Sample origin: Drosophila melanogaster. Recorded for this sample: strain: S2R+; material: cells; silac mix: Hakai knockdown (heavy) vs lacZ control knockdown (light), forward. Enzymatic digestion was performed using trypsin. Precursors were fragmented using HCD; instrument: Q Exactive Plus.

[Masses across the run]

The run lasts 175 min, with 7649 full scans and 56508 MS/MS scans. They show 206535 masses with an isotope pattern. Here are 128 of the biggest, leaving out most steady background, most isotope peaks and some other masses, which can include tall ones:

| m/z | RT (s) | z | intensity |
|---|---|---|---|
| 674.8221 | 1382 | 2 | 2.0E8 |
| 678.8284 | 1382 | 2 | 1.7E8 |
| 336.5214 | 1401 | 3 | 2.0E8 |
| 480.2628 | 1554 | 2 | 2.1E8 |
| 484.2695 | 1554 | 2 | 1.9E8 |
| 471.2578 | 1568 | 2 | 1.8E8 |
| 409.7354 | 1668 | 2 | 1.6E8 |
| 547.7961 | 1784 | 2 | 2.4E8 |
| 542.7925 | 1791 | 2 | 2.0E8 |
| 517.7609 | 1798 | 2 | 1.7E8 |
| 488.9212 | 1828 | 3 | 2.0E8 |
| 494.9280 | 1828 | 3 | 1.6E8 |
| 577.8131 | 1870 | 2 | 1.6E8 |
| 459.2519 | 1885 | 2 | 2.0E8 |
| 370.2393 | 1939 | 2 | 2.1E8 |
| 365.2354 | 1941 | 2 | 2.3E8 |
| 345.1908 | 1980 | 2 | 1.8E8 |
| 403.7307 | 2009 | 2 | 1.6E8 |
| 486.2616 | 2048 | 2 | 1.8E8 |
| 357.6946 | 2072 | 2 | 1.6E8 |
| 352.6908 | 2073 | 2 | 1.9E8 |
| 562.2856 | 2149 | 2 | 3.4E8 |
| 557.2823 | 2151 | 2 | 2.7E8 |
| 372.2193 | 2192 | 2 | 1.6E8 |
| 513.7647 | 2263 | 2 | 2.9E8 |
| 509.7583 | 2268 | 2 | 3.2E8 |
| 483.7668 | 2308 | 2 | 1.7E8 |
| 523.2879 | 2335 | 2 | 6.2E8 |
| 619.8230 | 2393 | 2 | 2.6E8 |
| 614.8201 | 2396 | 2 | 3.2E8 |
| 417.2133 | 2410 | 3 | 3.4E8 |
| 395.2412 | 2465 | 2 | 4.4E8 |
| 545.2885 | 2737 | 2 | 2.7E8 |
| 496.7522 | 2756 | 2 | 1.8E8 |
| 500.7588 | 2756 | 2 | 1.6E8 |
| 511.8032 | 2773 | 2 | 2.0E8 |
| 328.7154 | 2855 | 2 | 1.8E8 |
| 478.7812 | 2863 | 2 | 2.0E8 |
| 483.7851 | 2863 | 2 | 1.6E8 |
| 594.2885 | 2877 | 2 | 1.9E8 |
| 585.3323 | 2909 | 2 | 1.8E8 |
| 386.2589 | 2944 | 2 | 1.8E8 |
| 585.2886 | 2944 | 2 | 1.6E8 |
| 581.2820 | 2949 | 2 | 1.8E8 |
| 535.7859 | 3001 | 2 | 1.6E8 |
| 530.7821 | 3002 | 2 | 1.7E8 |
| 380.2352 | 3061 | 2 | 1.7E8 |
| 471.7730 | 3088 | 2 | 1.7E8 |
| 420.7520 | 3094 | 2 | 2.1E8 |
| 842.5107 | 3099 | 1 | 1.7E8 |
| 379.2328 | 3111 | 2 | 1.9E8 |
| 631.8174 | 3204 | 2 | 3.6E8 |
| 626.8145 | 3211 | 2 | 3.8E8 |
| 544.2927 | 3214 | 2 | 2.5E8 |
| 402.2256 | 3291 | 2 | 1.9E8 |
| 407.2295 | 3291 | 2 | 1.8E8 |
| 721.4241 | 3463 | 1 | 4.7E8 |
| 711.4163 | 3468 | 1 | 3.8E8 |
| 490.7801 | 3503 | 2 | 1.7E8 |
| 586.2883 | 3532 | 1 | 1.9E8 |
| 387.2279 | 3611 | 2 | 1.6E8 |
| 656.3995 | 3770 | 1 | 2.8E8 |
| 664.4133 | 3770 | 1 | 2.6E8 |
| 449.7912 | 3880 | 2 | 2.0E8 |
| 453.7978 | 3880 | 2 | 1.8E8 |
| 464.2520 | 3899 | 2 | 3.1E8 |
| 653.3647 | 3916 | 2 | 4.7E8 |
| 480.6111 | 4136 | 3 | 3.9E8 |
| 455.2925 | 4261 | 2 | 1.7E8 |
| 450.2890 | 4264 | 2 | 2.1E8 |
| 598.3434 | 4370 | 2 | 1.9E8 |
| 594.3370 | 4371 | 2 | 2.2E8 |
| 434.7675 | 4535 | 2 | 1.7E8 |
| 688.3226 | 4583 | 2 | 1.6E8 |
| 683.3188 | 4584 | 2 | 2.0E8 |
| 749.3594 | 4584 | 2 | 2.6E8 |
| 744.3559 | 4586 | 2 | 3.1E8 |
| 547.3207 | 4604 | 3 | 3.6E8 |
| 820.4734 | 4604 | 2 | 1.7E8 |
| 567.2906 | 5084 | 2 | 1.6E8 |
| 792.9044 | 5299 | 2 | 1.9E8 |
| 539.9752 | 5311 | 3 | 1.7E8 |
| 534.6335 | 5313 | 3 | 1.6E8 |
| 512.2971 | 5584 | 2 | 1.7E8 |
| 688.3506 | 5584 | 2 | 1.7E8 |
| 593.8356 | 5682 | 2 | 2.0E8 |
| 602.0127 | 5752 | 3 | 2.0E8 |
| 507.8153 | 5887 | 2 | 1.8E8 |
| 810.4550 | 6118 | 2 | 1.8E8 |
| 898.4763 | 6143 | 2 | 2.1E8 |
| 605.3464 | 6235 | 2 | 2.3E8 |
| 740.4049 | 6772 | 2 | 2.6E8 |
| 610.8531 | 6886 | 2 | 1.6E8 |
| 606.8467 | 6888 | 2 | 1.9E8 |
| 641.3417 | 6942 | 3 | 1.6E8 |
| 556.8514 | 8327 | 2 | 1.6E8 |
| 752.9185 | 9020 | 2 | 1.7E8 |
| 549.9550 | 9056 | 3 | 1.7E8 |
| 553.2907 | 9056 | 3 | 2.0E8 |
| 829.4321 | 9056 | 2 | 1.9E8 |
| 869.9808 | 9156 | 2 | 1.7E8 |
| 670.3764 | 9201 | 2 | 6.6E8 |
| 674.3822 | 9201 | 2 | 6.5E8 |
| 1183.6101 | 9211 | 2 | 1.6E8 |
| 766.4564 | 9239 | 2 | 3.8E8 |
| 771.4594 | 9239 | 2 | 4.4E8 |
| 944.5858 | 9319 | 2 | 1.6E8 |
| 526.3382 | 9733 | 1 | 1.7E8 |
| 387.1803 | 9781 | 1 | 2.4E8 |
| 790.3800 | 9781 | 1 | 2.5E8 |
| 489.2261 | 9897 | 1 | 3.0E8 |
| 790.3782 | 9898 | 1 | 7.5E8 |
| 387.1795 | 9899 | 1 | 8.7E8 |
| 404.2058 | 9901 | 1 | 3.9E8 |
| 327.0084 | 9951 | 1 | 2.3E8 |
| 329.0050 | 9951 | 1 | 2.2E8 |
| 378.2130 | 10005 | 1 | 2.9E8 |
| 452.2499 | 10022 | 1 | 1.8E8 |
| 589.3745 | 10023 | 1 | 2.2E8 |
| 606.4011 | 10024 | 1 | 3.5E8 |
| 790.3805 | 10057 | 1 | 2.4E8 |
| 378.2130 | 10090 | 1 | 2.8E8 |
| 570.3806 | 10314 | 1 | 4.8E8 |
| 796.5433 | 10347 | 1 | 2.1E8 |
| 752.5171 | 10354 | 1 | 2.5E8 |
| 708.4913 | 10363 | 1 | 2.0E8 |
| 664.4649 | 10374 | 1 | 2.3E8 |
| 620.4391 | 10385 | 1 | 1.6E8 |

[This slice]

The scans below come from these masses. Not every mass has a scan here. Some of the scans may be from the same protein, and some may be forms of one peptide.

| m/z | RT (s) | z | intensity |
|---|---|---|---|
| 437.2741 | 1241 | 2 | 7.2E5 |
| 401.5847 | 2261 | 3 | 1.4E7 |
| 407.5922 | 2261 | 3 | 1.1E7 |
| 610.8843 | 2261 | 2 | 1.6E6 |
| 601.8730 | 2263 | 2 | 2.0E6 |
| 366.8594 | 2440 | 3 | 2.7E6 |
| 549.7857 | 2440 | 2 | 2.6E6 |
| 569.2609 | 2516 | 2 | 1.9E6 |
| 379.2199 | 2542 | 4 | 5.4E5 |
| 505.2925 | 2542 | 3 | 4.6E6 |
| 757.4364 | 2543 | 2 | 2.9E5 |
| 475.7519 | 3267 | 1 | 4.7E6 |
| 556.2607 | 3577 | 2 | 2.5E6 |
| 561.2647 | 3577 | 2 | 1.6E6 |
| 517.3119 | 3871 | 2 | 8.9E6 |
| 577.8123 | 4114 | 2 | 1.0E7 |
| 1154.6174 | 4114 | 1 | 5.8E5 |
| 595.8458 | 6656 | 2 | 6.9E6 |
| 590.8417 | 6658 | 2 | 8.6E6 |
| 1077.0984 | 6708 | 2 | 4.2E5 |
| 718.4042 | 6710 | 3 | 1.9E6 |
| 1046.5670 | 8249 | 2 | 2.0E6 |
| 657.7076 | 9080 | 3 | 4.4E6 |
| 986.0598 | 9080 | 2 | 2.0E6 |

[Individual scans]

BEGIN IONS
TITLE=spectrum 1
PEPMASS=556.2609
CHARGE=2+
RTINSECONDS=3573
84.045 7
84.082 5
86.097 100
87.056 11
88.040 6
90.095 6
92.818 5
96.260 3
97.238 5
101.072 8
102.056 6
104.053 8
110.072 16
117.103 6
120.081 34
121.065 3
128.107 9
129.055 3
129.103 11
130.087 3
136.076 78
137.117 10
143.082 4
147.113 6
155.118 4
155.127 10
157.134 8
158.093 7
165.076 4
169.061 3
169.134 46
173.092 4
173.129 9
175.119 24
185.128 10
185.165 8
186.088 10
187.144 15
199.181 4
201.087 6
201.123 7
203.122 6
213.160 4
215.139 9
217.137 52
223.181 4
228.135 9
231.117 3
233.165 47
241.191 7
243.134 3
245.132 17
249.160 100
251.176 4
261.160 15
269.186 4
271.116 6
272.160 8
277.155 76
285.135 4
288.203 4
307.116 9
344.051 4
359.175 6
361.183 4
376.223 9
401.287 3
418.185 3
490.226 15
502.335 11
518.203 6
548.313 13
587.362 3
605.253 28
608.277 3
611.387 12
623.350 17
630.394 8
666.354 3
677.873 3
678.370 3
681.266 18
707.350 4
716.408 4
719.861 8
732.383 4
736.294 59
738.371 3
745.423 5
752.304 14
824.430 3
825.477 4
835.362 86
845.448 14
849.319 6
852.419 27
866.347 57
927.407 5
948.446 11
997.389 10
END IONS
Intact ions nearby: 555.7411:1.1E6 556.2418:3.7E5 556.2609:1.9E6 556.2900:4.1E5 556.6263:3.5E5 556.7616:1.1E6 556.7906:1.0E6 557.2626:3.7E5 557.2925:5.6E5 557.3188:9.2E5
Annotation: 175.12 -> y1 | 361.18 -> y3 | 490.23 -> y4 | 605.25 -> y5 | 736.29 -> y6 | 835.36 -> y7 | 418.19 -> y7++ | 948.45 -> y8 | 277.16 -> b2 | 376.22 -> b3 | 158.09 -> y1-NH3 | 249.16 -> a2 | 173.09 -> int. EA-CO | 185.17 -> int. LV-CO | 201.09 -> int. EA | 203.12 -> int. VM-CO | 213.16 -> int. LV | 231.12 -> int. VM | 84.05 -> imm(E-H2O) | 86.10 -> imm(L/I) | 88.04 -> imm(D) | 102.06 -> imm(E) | 104.05 -> imm(M) | 136.08 -> imm(Y)
Assignment: YLVMDEADR (confidence 0.99)
From: ATP-dependent RNA helicase DDX47 (pths, Q9VIF6)

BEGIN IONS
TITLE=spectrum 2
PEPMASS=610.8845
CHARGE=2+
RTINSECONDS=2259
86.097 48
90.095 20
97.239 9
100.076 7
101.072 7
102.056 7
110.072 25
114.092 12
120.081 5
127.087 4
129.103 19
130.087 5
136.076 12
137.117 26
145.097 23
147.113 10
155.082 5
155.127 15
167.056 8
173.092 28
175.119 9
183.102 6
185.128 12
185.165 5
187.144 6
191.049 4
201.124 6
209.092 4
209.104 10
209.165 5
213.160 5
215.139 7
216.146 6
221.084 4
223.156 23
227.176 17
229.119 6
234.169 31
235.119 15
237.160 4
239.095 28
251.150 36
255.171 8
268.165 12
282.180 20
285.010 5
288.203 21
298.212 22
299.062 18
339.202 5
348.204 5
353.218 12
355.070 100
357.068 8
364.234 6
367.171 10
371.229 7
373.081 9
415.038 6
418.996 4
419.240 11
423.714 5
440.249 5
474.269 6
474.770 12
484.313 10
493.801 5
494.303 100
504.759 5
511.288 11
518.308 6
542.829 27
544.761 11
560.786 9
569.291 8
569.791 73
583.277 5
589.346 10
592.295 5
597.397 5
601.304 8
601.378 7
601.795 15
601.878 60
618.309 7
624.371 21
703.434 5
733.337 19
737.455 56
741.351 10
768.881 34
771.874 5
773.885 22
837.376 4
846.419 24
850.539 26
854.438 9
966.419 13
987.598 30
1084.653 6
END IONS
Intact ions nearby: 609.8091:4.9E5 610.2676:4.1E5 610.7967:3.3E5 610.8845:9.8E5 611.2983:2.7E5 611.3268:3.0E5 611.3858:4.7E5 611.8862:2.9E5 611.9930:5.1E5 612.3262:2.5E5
Annotation: 185.13 -> y1 | 339.20 -> y3 | 440.25 -> y4 | 511.29 -> y5 | 624.37 -> y6 | 737.46 -> y7 | 850.54 -> y8 | 987.60 -> y9 | 494.30 -> y9++ | 1084.65 -> y10 | 542.83 -> y10++ | 234.17 -> b2 | 371.23 -> b3 | 484.31 -> b4 | 597.40 -> b5 | 353.22 -> b3-H2O | 601.88 -> prec-H2O++ | 298.21 -> int. IIA | 348.20 -> int. PHI | 364.23 -> int. HII | 86.10 -> imm(L/I) | 110.07 -> imm(H)
Assignment: K(+8.01)PHIIIATPGR(+10.01) (confidence 0.99)
From: ATP-dependent RNA helicase DDX47 (pths, Q9VIF6)

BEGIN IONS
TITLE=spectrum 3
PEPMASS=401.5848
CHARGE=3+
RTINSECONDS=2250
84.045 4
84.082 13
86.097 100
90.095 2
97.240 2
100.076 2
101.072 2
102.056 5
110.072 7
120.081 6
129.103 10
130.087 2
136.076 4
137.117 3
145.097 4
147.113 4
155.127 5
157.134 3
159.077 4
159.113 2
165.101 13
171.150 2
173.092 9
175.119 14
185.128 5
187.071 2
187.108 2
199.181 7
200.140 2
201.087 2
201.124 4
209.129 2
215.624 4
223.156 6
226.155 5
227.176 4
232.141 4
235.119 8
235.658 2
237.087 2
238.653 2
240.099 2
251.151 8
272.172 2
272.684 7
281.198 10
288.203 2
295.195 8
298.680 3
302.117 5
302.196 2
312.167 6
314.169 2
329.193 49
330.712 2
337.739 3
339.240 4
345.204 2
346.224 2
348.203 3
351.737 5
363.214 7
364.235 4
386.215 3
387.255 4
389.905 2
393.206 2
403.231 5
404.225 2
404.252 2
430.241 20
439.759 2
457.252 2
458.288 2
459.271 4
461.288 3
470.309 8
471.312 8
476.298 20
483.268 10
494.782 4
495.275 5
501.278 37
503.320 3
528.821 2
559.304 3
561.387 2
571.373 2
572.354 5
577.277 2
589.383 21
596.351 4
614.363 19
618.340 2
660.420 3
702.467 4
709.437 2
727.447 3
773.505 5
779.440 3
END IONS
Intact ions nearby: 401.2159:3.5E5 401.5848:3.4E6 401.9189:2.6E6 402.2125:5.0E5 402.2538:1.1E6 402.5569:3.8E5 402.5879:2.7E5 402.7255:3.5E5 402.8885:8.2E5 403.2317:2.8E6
Annotation: 175.12 -> y1 | 232.14 -> y2 | 329.19 -> y3 | 165.10 -> y3++ | 430.24 -> y4 | 215.62 -> y4++ | 501.28 -> y5 | 614.36 -> y6 | 727.45 -> y7 | 226.16 -> b2 | 363.21 -> b3 | 476.30 -> b4 | 238.65 -> b4++ | 589.38 -> b5 | 295.20 -> b5++ | 702.47 -> b6 | 351.74 -> b6++ | 773.51 -> b7 | 387.26 -> b7++ | 312.17 -> y3-NH3 | 483.27 -> y5-H2O | 596.35 -> y6-H2O | 298.68 -> y6-H2O++ | 709.44 -> y7-H2O | 528.82 -> y10-H2O++ | 209.13 -> b2-NH3 | 345.20 -> b3-H2O | 458.29 -> b4-H2O | 459.27 -> b4-NH3 | 571.37 -> b5-H2O | 572.35 -> b5-NH3 | 561.39 -> a5 | 145.10 -> int. AT-CO | 157.13 -> int. IA-CO | 173.09 -> int. AT | 185.13 -> int. IA | 199.18 -> int. II-CO | 223.16 -> int. HI-CO | 227.18 -> int. II | 235.12 -> int. PH | 251.15 -> int. HI | 348.20 -> int. PHI | 364.24 -> int. HII | 461.29 -> int. PHII | 84.08 -> imm(K-NH3) | 86.10 -> imm(L/I) | 110.07 -> imm(H)
Assignment: KPHIIIATPGR (confidence 0.99)
From: ATP-dependent RNA helicase DDX47 (pths, Q9VIF6)

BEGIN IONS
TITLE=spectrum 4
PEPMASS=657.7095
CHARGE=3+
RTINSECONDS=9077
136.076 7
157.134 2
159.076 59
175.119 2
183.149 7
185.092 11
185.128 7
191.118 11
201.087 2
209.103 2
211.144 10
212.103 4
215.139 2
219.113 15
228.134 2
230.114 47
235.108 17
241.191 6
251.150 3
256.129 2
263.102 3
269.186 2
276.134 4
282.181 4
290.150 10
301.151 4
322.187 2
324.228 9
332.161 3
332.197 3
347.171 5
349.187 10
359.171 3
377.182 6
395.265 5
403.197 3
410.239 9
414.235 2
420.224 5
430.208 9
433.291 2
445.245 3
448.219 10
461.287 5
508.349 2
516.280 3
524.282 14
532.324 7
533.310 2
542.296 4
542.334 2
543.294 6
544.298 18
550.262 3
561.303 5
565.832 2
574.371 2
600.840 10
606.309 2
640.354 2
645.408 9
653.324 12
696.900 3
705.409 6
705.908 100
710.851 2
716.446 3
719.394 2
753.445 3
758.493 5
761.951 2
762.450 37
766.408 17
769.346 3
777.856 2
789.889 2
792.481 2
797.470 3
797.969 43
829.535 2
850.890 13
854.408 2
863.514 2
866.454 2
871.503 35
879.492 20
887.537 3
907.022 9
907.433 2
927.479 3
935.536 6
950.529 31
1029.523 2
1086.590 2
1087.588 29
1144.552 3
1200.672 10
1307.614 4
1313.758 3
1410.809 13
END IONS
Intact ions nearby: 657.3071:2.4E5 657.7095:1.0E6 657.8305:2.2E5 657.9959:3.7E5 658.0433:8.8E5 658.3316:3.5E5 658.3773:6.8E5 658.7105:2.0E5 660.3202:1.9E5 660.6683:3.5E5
Annotation: 185.13 -> y1 | 410.24 -> y3 | 524.28 -> y4 | 653.32 -> y5 | 766.41 -> y6 | 879.49 -> y7 | 950.53 -> y8 | 1087.59 -> y9 | 544.30 -> y9++ | 1200.67 -> y10 | 600.84 -> y10++ | 1313.76 -> y11 | 1410.81 -> y12 | 705.91 -> y12++ | 762.45 -> y13++ | 797.97 -> y14++ | 871.50 -> y15++ | 907.02 -> y16++ | 935.54 -> y17++ | 159.08 -> b2 | 230.11 -> b3 | 377.18 -> b4 | 448.22 -> b5 | 561.30 -> b6 | 696.90 -> y12-H2O++ | 753.45 -> y13-H2O++ | 212.10 -> b3-H2O | 359.17 -> b4-H2O | 430.21 -> b5-H2O | 543.29 -> b6-H2O | 349.19 -> a4 | 420.22 -> a5 | 533.31 -> a6 | 183.15 -> int. LP-CO | 191.12 -> int. AF-CO | 209.10 -> int. HA | 211.14 -> int. LP | 219.11 -> int. AF | 251.15 -> int. LH | 276.13 -> int. GAF | 282.18 -> int. ALP | 290.15 -> int. AFA | 322.19 -> int. LHA | 324.23 -> int. LPI | 332.20 -> int. FAL | 347.17 -> int. GAFA | 395.27 -> int. ALPI | 461.29 -> int. PILH | 532.32 -> int. PILHA | 645.41 -> int. PILHAL
Assignment: TGAFALPILHALLENPQR(+10.01) (confidence 0.99)
From: ATP-dependent RNA helicase DDX47 (pths, Q9VIF6)

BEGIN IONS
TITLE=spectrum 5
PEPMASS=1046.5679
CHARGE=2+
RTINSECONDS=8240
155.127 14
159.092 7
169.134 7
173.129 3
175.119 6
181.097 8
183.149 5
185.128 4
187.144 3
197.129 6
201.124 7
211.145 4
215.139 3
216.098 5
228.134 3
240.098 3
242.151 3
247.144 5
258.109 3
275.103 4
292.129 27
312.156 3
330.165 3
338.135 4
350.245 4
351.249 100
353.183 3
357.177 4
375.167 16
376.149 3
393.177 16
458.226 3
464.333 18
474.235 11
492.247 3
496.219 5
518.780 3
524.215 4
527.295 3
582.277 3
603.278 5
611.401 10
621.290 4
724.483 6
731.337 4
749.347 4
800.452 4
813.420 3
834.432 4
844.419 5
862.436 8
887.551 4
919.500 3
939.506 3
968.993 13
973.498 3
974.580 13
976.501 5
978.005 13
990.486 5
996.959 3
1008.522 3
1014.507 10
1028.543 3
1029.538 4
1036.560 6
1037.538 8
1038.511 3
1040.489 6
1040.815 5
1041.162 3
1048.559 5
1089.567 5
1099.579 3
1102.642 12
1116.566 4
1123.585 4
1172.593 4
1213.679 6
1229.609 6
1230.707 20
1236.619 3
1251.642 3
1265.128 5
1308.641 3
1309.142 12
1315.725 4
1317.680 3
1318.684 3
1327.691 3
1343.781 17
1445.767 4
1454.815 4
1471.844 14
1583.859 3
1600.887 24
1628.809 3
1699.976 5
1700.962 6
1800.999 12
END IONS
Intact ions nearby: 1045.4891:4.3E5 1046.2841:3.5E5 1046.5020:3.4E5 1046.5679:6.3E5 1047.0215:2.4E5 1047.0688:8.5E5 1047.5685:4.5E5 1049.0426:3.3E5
Annotation: 155.13 -> y1 | 351.25 -> y3 | 464.33 -> y4 | 611.40 -> y5 | 724.48 -> y6 | 887.55 -> y7 | 974.58 -> y8 | 1102.64 -> y9 | 1230.71 -> y10 | 1343.78 -> y11 | 1471.84 -> y12 | 1600.89 -> y13 | 1801.00 -> y15 | 292.13 -> b2 | 393.18 -> b3 | 492.25 -> b4 | 621.29 -> b5 | 749.35 -> b6 | 862.44 -> b7 | 990.49 -> b8 | 1628.81 -> b13 | 1213.68 -> y10-NH3 | 1454.82 -> y12-NH3 | 1583.86 -> y13-NH3 | 275.10 -> b2-NH3 | 375.17 -> b3-H2O | 376.15 -> b3-NH3 | 474.24 -> b4-H2O | 603.28 -> b5-H2O | 731.34 -> b6-H2O | 844.42 -> b7-H2O | 834.43 -> a7 | 169.13 -> int. PV-CO | 173.13 -> int. TV-CO | 183.15 -> int. IP-CO | 197.13 -> int. PV | 201.12 -> int. TV | 211.15 -> int. IP | 216.10 -> int. QS | 240.10 -> int. EQ-H2O | 242.15 -> int. QL | 258.11 -> int. EQ | 312.16 -> int. TVE-H2O | 330.17 -> int. TVE | 357.18 -> int. VEQ | 458.23 -> int. QTVE
Assignment: YQTVEQLQQSYLFIPVK(+8.01) (confidence 0.99)
From: ATP-dependent RNA helicase DDX47 (pths, Q9VIF6)

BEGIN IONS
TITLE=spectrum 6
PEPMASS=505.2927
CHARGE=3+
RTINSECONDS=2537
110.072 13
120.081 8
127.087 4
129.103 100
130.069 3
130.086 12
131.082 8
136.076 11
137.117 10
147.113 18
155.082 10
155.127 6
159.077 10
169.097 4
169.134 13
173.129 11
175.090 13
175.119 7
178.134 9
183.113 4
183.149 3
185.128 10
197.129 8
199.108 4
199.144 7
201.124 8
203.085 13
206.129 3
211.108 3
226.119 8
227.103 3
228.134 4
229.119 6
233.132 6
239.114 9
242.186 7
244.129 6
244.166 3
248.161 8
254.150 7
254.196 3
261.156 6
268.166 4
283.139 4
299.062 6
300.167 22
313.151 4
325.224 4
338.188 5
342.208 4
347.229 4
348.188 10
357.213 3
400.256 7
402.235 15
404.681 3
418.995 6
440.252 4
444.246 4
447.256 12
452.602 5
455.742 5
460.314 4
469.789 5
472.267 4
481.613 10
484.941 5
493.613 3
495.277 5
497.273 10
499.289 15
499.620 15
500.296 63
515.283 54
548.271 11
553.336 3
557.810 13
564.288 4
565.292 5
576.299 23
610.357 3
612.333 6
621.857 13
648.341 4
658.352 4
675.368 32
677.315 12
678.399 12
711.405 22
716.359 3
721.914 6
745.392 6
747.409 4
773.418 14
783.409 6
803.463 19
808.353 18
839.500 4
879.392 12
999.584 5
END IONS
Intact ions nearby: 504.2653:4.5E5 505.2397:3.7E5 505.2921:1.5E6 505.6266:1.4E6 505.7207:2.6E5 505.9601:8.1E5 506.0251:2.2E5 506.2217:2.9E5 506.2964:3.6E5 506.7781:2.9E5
Annotation: 147.11 -> y1 | 261.16 -> y2 | 131.08 -> y2++ | 348.19 -> y3 | 447.26 -> y4 | 576.30 -> y5 | 675.37 -> y6 | 338.19 -> y6++ | 803.46 -> y7 | 402.24 -> y7++ | 999.58 -> y9 | 500.30 -> y9++ | 557.81 -> y10++ | 621.86 -> y11++ | 678.40 -> y12++ | 452.60 -> y12+++ | 721.91 -> y13++ | 481.61 -> y13+++ | 159.08 -> b2 | 400.26 -> b4 | 515.28 -> b5 | 612.33 -> b6 | 711.41 -> b7 | 839.50 -> b8 | 469.79 -> b9++ | 129.10 -> y1-H2O | 130.09 -> y1-NH3 | 244.13 -> y2-NH3 | 254.15 -> b3-H2O | 497.27 -> b5-H2O | 244.17 -> a3 | 499.29 -> prec-H2O+++ | 499.62 -> prec-NH3+++ | 169.13 -> int. PV-CO | 173.13 -> int. SL-CO | 183.11 -> int. SL-H2O | 197.13 -> int. PV | 201.12 -> int. SL | 211.11 -> int. VE-H2O | 229.12 -> int. VE | 242.19 -> int. LK | 325.22 -> int. PVK | 357.21 -> int. LKD | 440.25 -> int. KDPV | 444.25 -> int. SLKD | 553.34 -> int. PVKVE
Assignment: ASLKDPVKVEVSNK (confidence 0.99)
From: ATP-dependent RNA helicase DDX47 (pths, Q9VIF6)

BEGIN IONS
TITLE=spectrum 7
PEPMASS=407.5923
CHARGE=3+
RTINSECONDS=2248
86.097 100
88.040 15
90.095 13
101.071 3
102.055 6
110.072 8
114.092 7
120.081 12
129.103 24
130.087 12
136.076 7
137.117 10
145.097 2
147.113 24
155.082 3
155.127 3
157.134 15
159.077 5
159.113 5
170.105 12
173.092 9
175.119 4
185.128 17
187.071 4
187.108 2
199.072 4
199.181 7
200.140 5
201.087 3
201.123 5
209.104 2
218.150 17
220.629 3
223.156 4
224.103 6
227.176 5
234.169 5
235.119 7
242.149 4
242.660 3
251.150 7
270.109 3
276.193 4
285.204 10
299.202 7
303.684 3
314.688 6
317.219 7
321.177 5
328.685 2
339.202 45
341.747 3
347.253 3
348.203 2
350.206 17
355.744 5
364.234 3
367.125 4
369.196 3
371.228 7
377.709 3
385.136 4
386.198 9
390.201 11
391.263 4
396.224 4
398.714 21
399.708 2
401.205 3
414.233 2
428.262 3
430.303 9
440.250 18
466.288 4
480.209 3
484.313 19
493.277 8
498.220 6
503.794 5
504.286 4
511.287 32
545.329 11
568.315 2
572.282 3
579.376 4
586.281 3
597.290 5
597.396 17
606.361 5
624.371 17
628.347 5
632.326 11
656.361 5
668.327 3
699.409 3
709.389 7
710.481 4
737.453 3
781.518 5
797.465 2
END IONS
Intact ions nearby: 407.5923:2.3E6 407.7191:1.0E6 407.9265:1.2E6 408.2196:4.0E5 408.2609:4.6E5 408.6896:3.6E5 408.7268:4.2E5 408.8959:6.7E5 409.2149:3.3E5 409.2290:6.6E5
Same neutral mass as scan 2, at another charge and at about the same time. Shared peaks include scan 2's b4, b5, y1, y3, y4, y5, y6 and y7.
Annotation: 185.13 -> y1 | 242.15 -> y2 | 339.20 -> y3 | 170.11 -> y3++ | 440.25 -> y4 | 220.63 -> y4++ | 511.29 -> y5 | 624.37 -> y6 | 737.45 -> y7 | 234.17 -> b2 | 371.23 -> b3 | 484.31 -> b4 | 242.66 -> b4++ | 597.40 -> b5 | 299.20 -> b5++ | 710.48 -> b6 | 355.74 -> b6++ | 781.52 -> b7 | 391.26 -> b7++ | 493.28 -> y5-H2O | 606.36 -> y6-H2O | 303.68 -> y6-H2O++ | 145.10 -> int. AT-CO | 155.08 -> int. PG | 173.09 -> int. AT | 199.18 -> int. II-CO | 223.16 -> int. HI-CO | 227.18 -> int. II | 235.12 -> int. PH | 251.15 -> int. HI | 348.20 -> int. PHI | 364.23 -> int. HII | 86.10 -> imm(L/I) | 110.07 -> imm(H)
Assignment: K(+8.01)PHIIIATPGR(+10.01) (confidence 0.99)
From: ATP-dependent RNA helicase DDX47 (pths, Q9VIF6)

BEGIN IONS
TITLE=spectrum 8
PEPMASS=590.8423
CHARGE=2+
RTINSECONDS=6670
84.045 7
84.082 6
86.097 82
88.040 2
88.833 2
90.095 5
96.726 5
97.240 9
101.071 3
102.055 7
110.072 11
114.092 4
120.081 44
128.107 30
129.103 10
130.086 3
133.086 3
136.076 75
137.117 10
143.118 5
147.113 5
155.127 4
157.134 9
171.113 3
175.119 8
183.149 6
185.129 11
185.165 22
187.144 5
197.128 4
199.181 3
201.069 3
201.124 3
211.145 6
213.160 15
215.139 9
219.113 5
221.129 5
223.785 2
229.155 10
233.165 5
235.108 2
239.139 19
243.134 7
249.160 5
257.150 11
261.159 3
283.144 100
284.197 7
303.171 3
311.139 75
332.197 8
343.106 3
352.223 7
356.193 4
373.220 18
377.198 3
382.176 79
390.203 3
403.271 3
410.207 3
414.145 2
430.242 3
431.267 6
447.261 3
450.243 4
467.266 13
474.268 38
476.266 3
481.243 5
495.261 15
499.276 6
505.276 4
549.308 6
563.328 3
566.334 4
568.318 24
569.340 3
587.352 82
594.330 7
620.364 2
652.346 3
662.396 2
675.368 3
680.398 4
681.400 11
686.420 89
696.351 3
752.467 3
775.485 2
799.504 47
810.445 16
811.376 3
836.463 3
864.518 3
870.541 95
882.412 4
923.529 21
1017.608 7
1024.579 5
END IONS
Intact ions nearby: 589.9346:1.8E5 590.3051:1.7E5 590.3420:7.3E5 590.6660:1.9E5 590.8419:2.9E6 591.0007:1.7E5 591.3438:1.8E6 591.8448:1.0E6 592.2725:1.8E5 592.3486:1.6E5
Annotation: 175.12 -> y1 | 373.22 -> y3 | 474.27 -> y4 | 587.35 -> y5 | 686.42 -> y6 | 799.50 -> y7 | 870.54 -> y8 | 1017.61 -> y9 | 311.14 -> b2 | 382.18 -> b3 | 495.26 -> b4 | 594.33 -> b5 | 356.19 -> y3-NH3 | 569.34 -> y5-H2O | 283.14 -> a2 | 467.27 -> a4 | 566.33 -> a5 | 157.13 -> int. AL-CO | 185.13 -> int. AL | 185.17 -> int. LV-CO | 187.14 -> int. LT-CO | 197.13 -> int. LT-H2O | 213.16 -> int. LV | 215.14 -> int. LT | 219.11 -> int. FA | 284.20 -> int. ALV | 332.20 -> int. FAL | 431.27 -> int. FALV | 86.10 -> imm(L/I) | 120.08 -> imm(F) | 136.08 -> imm(Y)
Assignment: YFALVLTPTR (confidence 0.99)
From: ATP-dependent RNA helicase DDX47 (pths, Q9VIF6)

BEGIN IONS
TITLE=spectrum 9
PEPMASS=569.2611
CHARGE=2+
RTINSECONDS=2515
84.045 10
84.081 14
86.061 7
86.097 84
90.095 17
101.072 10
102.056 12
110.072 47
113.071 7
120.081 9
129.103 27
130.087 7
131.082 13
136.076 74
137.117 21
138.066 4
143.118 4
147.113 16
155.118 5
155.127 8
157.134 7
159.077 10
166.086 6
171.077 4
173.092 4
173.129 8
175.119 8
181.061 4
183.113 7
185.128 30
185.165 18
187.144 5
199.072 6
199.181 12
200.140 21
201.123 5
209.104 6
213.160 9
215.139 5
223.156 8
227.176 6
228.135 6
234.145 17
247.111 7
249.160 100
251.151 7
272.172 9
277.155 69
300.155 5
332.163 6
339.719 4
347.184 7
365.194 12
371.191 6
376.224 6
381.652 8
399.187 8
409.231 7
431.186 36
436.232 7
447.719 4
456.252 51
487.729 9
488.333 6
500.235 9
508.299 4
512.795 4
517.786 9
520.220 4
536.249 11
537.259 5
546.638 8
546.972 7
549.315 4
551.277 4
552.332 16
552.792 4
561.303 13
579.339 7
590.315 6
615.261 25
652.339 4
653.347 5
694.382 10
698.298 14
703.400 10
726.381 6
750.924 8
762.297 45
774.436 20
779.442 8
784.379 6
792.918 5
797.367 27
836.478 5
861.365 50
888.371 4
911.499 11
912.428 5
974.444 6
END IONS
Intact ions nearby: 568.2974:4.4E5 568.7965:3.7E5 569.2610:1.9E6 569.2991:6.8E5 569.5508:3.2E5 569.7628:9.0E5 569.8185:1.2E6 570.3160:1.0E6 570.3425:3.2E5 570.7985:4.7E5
Relative to scan 1, the neutral mass is about 26.00 Da heavier. Recurring here: scan 1's b2 and b3. Shifted by that mass, divided by the ion's charge: scan 1's y6 to 762.30, y7 to 861.37, y7++ to 431.19, y8 to 974.44.
Annotation: 185.13 -> y1 | 300.16 -> y2 | 371.19 -> y3 | 500.24 -> y4 | 615.26 -> y5 | 762.30 -> y6 | 381.65 -> y6++ | 861.37 -> y7 | 431.19 -> y7++ | 974.44 -> y8 | 487.73 -> y8++ | 277.16 -> b2 | 376.22 -> b3 | 698.30 -> y6-CH4SO | 797.37 -> y7-CH4SO | 399.19 -> y7-CH4SO++ | 249.16 -> a2 | 537.26 -> prec-CH4SO++ | 185.17 -> int. LV-CO | 213.16 -> int. LV | 247.11 -> int. VM(+15.99) | 84.05 -> imm(E-H2O) | 86.10 -> imm(L/I) | 102.06 -> imm(E) | 136.08 -> imm(Y)
Assignment: YLVM(+15.99)DEADR(+10.01) (confidence 0.99)
From: ATP-dependent RNA helicase DDX47 (pths, Q9VIF6)

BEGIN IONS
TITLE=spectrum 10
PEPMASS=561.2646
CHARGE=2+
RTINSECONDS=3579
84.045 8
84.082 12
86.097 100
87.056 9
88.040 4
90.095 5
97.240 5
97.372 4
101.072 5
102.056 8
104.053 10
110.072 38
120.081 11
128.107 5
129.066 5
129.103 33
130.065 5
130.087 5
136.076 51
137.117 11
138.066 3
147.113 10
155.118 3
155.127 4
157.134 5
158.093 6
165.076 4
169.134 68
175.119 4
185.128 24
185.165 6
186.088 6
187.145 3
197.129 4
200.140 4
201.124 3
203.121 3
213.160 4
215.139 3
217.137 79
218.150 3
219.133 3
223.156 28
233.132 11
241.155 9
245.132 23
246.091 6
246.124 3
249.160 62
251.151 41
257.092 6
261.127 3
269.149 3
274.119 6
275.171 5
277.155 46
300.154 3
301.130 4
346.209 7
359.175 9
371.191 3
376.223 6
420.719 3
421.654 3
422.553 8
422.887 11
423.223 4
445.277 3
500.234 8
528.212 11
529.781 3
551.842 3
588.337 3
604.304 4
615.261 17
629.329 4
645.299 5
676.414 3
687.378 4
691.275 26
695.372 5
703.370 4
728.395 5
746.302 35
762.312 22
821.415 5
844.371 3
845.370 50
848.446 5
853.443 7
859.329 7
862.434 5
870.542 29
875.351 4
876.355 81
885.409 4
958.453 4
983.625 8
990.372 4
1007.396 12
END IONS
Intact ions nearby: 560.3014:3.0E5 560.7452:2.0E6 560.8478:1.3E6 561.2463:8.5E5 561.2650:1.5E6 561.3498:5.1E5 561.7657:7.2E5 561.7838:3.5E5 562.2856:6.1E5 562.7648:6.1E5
Relative to scan 1, the neutral mass is about 10.01 Da heavier. Recurring here: scan 1's b2 and b3. Moved by the same mass: that scan's y1 to 185.13, y3 to 371.19, y4 to 500.23, y5 to 615.26, y6 to 746.30.
Annotation: 185.13 -> y1 | 300.15 -> y2 | 371.19 -> y3 | 500.23 -> y4 | 615.26 -> y5 | 746.30 -> y6 | 845.37 -> y7 | 958.45 -> y8 | 277.16 -> b2 | 376.22 -> b3 | 249.16 -> a2 | 84.05 -> imm(E-H2O) | 86.10 -> imm(L/I) | 88.04 -> imm(D) | 102.06 -> imm(E) | 104.05 -> imm(M) | 136.08 -> imm(Y)
Assignment: YLVMDEADR(+10.01) (confidence 0.99)
From: ATP-dependent RNA helicase DDX47 (pths, Q9VIF6)

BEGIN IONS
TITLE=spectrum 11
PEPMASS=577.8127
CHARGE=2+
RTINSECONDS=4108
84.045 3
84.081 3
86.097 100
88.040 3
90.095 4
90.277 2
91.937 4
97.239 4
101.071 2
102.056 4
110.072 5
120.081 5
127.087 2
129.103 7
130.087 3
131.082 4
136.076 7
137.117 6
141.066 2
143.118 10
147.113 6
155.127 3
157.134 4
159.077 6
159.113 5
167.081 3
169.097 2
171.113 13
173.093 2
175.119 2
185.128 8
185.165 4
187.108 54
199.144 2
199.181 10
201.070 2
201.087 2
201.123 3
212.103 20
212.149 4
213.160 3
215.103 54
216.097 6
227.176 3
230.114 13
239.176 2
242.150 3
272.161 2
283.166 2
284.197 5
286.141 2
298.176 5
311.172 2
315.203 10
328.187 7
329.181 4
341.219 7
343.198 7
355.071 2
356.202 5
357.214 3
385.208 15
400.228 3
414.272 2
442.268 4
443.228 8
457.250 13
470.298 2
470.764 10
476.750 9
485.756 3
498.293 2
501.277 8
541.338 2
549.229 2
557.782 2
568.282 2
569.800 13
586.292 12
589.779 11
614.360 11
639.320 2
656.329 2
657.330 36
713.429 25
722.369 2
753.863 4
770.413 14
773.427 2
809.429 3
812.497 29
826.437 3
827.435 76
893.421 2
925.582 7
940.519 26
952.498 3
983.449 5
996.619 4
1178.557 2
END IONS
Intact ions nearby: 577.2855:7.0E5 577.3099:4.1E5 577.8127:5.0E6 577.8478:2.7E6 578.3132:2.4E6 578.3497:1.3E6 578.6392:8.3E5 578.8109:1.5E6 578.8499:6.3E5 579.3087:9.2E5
Annotation: 155.13 -> y1 | 212.15 -> y2 | 356.20 -> y4 | 457.25 -> y5 | 586.29 -> y6 | 657.33 -> y7 | 770.41 -> y8 | 827.44 -> y9 | 940.52 -> y10 | 470.76 -> y10++ | 215.10 -> b2 | 328.19 -> b3 | 385.21 -> b4 | 498.29 -> b5 | 137.12 -> y1-H2O | 568.28 -> y6-H2O | 639.32 -> y7-H2O | 809.43 -> y9-H2O | 88.04 -> a1 | 187.11 -> a2 | 357.21 -> a4 | 470.30 -> a5 | 131.08 -> int. TG-CO | 141.07 -> int. TG-H2O | 143.12 -> int. IG-CO | 157.13 -> int. LA-CO | 159.08 -> int. TG | 171.11 -> int. IG | 173.09 -> int. AE-CO | 185.13 -> int. LA | 185.17 -> int. VI-CO | 201.09 -> int. AE | 213.16 -> int. VI | 242.15 -> int. GLA | 284.20 -> int. IGL | 84.05 -> imm(E-H2O) | 86.10 -> imm(L/I) | 102.06 -> imm(E)
Assignment: DVIGLAETGSGK(+8.01) (confidence 0.99)
From: ATP-dependent RNA helicase DDX47 (pths, Q9VIF6)

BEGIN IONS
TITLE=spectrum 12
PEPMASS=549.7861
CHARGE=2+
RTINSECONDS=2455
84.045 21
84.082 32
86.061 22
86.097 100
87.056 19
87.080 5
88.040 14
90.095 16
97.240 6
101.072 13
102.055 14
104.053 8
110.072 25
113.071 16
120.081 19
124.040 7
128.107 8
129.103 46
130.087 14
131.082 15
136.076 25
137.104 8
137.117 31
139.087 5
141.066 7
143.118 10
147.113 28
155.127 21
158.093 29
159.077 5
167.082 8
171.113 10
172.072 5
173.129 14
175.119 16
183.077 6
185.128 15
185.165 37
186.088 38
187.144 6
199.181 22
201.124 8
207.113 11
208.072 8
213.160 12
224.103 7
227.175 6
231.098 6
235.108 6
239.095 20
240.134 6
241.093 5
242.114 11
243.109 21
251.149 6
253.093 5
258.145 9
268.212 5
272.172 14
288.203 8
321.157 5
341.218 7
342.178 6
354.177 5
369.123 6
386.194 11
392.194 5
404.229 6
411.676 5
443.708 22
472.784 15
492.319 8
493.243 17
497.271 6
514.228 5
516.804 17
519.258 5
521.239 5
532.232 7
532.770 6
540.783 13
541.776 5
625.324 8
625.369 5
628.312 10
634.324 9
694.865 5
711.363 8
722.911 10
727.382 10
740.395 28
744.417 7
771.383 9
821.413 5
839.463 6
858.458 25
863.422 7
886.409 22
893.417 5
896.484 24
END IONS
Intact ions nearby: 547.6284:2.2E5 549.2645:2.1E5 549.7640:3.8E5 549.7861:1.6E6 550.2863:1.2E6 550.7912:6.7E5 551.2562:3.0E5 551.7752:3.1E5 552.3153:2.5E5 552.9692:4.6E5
Annotation: 147.11 -> y1 | 392.19 -> y3 | 521.24 -> y4 | 634.32 -> y5 | 771.38 -> y6 | 386.19 -> y6++ | 886.41 -> y7 | 443.71 -> y7++ | 493.24 -> y8++ | 213.16 -> b2 | 821.41 -> b7 | 129.10 -> y1-H2O | 130.09 -> y1-NH3 | 185.17 -> a2 | 540.78 -> prec-H2O++ | 84.05 -> imm(E-H2O) | 84.08 -> imm(K-NH3) | 86.10 -> imm(L/I) | 87.06 -> imm(N) | 88.04 -> imm(D) | 102.06 -> imm(E) | 104.05 -> imm(M) | 110.07 -> imm(H)
Assignment: LVDHLENMK (confidence 0.99)
From: ATP-dependent RNA helicase DDX47 (pths, Q9VIF6)

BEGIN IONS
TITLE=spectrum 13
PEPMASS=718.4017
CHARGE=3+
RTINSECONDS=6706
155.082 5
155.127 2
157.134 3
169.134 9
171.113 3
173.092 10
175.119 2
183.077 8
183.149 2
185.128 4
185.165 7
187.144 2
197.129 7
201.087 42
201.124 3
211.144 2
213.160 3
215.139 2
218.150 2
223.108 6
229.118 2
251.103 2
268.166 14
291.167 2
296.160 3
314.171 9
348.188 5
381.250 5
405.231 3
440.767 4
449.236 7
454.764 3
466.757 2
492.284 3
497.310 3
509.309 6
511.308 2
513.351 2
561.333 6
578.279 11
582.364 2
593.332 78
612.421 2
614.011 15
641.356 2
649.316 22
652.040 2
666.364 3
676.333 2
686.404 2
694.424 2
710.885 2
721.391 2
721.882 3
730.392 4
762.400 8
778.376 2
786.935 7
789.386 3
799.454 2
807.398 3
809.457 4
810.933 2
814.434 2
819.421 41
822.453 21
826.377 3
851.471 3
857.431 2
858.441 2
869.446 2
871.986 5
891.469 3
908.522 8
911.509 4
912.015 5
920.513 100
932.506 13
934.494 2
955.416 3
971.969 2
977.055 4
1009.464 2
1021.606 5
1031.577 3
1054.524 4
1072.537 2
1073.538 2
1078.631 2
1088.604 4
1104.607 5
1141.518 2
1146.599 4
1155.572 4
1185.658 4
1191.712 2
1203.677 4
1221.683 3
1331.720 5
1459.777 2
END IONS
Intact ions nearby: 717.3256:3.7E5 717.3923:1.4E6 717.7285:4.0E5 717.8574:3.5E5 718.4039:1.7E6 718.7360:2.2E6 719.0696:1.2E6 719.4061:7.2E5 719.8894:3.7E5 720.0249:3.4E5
Annotation: 291.17 -> y3 | 348.19 -> y4 | 449.24 -> y5 | 578.28 -> y6 | 649.32 -> y7 | 762.40 -> y8 | 819.42 -> y9 | 932.51 -> y10 | 466.76 -> y10++ | 1031.58 -> y11 | 1146.60 -> y12 | 1331.72 -> y14 | 666.36 -> y14++ | 1459.78 -> y15 | 730.39 -> y15++ | 786.94 -> y16++ | 822.45 -> y17++ | 871.99 -> y18++ | 920.51 -> y19++ | 614.01 -> y19+++ | 977.06 -> y20++ | 201.09 -> b2 | 314.17 -> b3 | 1221.68 -> b12 | 721.39 -> y15-H2O++ | 721.88 -> y15-NH3++ | 911.51 -> y19-H2O++ | 183.08 -> b2-H2O | 296.16 -> b3-H2O | 492.28 -> b5-H2O | 1104.61 -> b11-H2O | 1203.68 -> b12-H2O | 173.09 -> a2 | 157.13 -> int. AI-CO | 169.13 -> int. PV-CO | 171.11 -> int. VA | 183.15 -> int. IP-CO | 185.13 -> int. AI | 185.17 -> int. VI-CO | 197.13 -> int. PV | 211.14 -> int. IP | 213.16 -> int. VI | 268.17 -> int. PVA | 381.25 -> int. AIPV | 509.31 -> int. PVALQ | 912.02 -> y19-H2O++ iso1
Assignment: EAIPVALQGKDVIGLAETGSGK (confidence 0.99)
From: ATP-dependent RNA helicase DDX47 (pths, Q9VIF6)

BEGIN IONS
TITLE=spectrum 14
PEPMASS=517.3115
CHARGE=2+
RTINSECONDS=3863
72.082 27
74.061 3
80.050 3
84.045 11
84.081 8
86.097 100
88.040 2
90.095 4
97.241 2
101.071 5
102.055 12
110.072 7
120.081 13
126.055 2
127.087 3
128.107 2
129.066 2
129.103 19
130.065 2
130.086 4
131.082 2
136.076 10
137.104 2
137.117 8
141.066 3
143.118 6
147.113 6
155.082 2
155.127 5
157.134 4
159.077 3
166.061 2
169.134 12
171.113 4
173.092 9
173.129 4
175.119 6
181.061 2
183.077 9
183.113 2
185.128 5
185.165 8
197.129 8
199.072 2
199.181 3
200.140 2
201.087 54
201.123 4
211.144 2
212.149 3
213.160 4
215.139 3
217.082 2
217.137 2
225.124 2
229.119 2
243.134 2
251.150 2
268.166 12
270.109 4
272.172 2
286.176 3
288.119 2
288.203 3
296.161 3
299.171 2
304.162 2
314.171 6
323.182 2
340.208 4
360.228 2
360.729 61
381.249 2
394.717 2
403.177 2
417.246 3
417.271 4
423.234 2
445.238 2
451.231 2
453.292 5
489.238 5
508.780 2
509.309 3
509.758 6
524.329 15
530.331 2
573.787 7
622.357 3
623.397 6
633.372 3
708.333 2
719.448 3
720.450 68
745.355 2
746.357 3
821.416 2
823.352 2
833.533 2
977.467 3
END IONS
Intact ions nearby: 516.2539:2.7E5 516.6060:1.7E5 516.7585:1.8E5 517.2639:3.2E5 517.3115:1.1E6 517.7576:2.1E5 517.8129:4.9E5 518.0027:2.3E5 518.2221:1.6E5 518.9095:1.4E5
Compared with scan 13, the neutral mass is about 1119.57 Da lighter. The peaks in common include that scan's b2 and b3. Moved by the same mass, divided by the ion's charge: that scan's y14 to 212.15 (y2 here), y15 to 340.21 (y3 here), y19++ to 360.73 (y7++ here), y20++ to 417.27 (y8++ here).
Annotation: 155.13 -> y1 | 212.15 -> y2 | 340.21 -> y3 | 453.29 -> y4 | 524.33 -> y5 | 623.40 -> y6 | 720.45 -> y7 | 360.73 -> y7++ | 833.53 -> y8 | 417.27 -> y8++ | 201.09 -> b2 | 314.17 -> b3 | 137.12 -> y1-H2O | 323.18 -> y3-NH3 | 183.08 -> b2-H2O | 296.16 -> b3-H2O | 102.06 -> a1 | 173.09 -> a2 | 286.18 -> a3 | 143.12 -> int. VA-CO | 157.13 -> int. AI-CO | 169.13 -> int. PV-CO | 171.11 -> int. VA | 185.13 -> int. AI | 197.13 -> int. PV | 211.14 -> int. IP | 268.17 -> int. PVA | 299.17 -> int. LQG | 381.25 -> int. AIPV | 509.31 -> int. PVALQ | 72.08 -> imm(V) | 84.05 -> imm(E-H2O) | 86.10 -> imm(L/I) | 101.07 -> imm(Q)
Assignment: EAIPVALQGK(+8.01) (confidence 0.99)
From: ATP-dependent RNA helicase DDX47 (pths, Q9VIF6)

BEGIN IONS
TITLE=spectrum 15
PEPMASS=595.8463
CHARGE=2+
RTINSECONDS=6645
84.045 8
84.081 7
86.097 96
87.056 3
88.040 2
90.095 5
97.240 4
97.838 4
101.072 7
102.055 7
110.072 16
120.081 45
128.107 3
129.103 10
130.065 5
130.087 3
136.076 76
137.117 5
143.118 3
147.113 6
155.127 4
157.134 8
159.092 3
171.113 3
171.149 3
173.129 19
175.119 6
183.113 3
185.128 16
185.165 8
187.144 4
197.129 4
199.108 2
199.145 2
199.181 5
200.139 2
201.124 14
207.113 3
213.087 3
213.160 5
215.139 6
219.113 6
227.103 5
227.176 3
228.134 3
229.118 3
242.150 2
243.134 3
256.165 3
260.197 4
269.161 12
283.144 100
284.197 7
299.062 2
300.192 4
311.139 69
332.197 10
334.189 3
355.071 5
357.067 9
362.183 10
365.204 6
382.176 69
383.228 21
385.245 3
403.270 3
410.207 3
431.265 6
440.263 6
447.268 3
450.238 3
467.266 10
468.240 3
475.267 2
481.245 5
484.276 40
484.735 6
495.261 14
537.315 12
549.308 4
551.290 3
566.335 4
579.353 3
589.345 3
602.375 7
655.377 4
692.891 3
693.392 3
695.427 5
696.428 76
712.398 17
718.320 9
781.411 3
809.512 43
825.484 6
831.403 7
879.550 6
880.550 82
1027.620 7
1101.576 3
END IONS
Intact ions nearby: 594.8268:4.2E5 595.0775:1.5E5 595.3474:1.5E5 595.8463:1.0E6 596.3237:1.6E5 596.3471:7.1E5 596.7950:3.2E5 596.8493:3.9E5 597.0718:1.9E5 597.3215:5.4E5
Compared with scan 8, the neutral mass is about 10.01 Da heavier. Shared peaks include that scan's b2, b3 and b4. Shifted by that mass: scan 8's y1 to 185.13, y3 to 383.23, y4 to 484.28, y6 to 696.43, y7 to 809.51.
Annotation: 185.13 -> y1 | 383.23 -> y3 | 484.28 -> y4 | 696.43 -> y6 | 809.51 -> y7 | 880.55 -> y8 | 1027.62 -> y9 | 311.14 -> b2 | 382.18 -> b3 | 495.26 -> b4 | 579.35 -> y5-H2O | 283.14 -> a2 | 467.27 -> a4 | 171.11 -> int. TP-CO | 185.17 -> int. LV-CO | 187.14 -> int. LT-CO | 197.13 -> int. LT-H2O | 199.11 -> int. TP | 213.16 -> int. LV | 215.14 -> int. LT | 219.11 -> int. FA | 284.20 -> int. ALV | 332.20 -> int. FAL | 431.27 -> int. FALV | 86.10 -> imm(L/I) | 120.08 -> imm(F) | 136.08 -> imm(Y)
Assignment: YFALVLTPTR(+10.01) (confidence 0.99)
From: ATP-dependent RNA helicase DDX47 (pths, Q9VIF6)

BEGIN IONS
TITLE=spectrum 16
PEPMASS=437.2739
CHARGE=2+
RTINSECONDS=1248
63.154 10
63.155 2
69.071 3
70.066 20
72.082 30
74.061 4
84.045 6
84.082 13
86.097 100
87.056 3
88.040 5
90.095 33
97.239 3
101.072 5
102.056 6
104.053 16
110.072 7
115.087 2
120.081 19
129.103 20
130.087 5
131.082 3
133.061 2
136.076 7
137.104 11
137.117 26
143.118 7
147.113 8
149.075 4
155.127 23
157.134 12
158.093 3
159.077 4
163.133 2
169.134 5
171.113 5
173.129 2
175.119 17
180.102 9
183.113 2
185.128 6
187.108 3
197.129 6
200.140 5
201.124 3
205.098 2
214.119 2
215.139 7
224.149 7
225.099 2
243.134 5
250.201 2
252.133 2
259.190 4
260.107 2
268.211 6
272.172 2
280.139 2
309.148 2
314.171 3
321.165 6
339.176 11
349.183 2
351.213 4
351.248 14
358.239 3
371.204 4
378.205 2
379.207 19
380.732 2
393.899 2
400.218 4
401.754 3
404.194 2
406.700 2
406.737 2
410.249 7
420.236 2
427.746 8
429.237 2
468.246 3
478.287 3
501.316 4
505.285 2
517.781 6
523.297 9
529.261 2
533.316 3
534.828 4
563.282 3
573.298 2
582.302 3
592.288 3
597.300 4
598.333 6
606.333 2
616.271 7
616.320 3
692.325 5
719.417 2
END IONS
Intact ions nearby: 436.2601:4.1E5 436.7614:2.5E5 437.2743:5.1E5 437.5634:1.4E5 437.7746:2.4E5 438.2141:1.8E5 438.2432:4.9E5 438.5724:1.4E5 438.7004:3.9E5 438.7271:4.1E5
Annotation: none made
Assignment: no peptide assigned

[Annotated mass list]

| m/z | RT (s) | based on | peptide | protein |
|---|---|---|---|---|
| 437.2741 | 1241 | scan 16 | unknown | - |
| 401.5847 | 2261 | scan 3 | KPHIIIATPGR | pths |
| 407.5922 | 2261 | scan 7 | K(+8.01)PHIIIATPGR(+10.01) | pths |
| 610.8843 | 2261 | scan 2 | K(+8.01)PHIIIATPGR(+10.01) | pths |
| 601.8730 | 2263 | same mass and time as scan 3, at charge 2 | KPHIIIATPGR | pths |
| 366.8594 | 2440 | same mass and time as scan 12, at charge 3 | LVDHLENMK | pths |
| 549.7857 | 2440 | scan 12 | LVDHLENMK | pths |
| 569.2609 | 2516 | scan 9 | YLVM(+15.99)DEADR(+10.01) | pths |
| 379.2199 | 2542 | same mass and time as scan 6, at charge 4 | ASLKDPVKVEVSNK | pths |
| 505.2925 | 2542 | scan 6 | ASLKDPVKVEVSNK | pths |
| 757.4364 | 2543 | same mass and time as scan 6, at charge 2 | ASLKDPVKVEVSNK | pths |
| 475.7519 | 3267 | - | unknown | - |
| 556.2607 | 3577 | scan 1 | YLVMDEADR | pths |
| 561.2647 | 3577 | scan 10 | YLVMDEADR(+10.01) | pths |
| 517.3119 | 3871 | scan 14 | EAIPVALQGK(+8.01) | pths |
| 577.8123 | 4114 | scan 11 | DVIGLAETGSGK(+8.01) | pths |
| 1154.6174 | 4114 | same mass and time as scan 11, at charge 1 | DVIGLAETGSGK(+8.01) | pths |
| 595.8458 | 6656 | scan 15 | YFALVLTPTR(+10.01) | pths |
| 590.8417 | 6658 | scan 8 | YFALVLTPTR | pths |
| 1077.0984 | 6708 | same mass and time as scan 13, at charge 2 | EAIPVALQGKDVIGLAETGSGK | pths |
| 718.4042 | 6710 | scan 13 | EAIPVALQGKDVIGLAETGSGK | pths |
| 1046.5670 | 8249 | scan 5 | YQTVEQLQQSYLFIPVK(+8.01) | pths |
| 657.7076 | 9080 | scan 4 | TGAFALPILHALLENPQR(+10.01) | pths |
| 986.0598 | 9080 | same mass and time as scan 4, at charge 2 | TGAFALPILHALLENPQR(+10.01) | pths |

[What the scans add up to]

- Scans 1, 2, 3, 4, 5, 6, 7, 8, 9, 10, 11, 12, 13, 14 and 15: 10 peptides of ATP-dependent RNA helicase DDX47 (pths, Q9VIF6). These scans cover residues 90-139, 179-198, 207-215 and 255-285 of its 507 residues.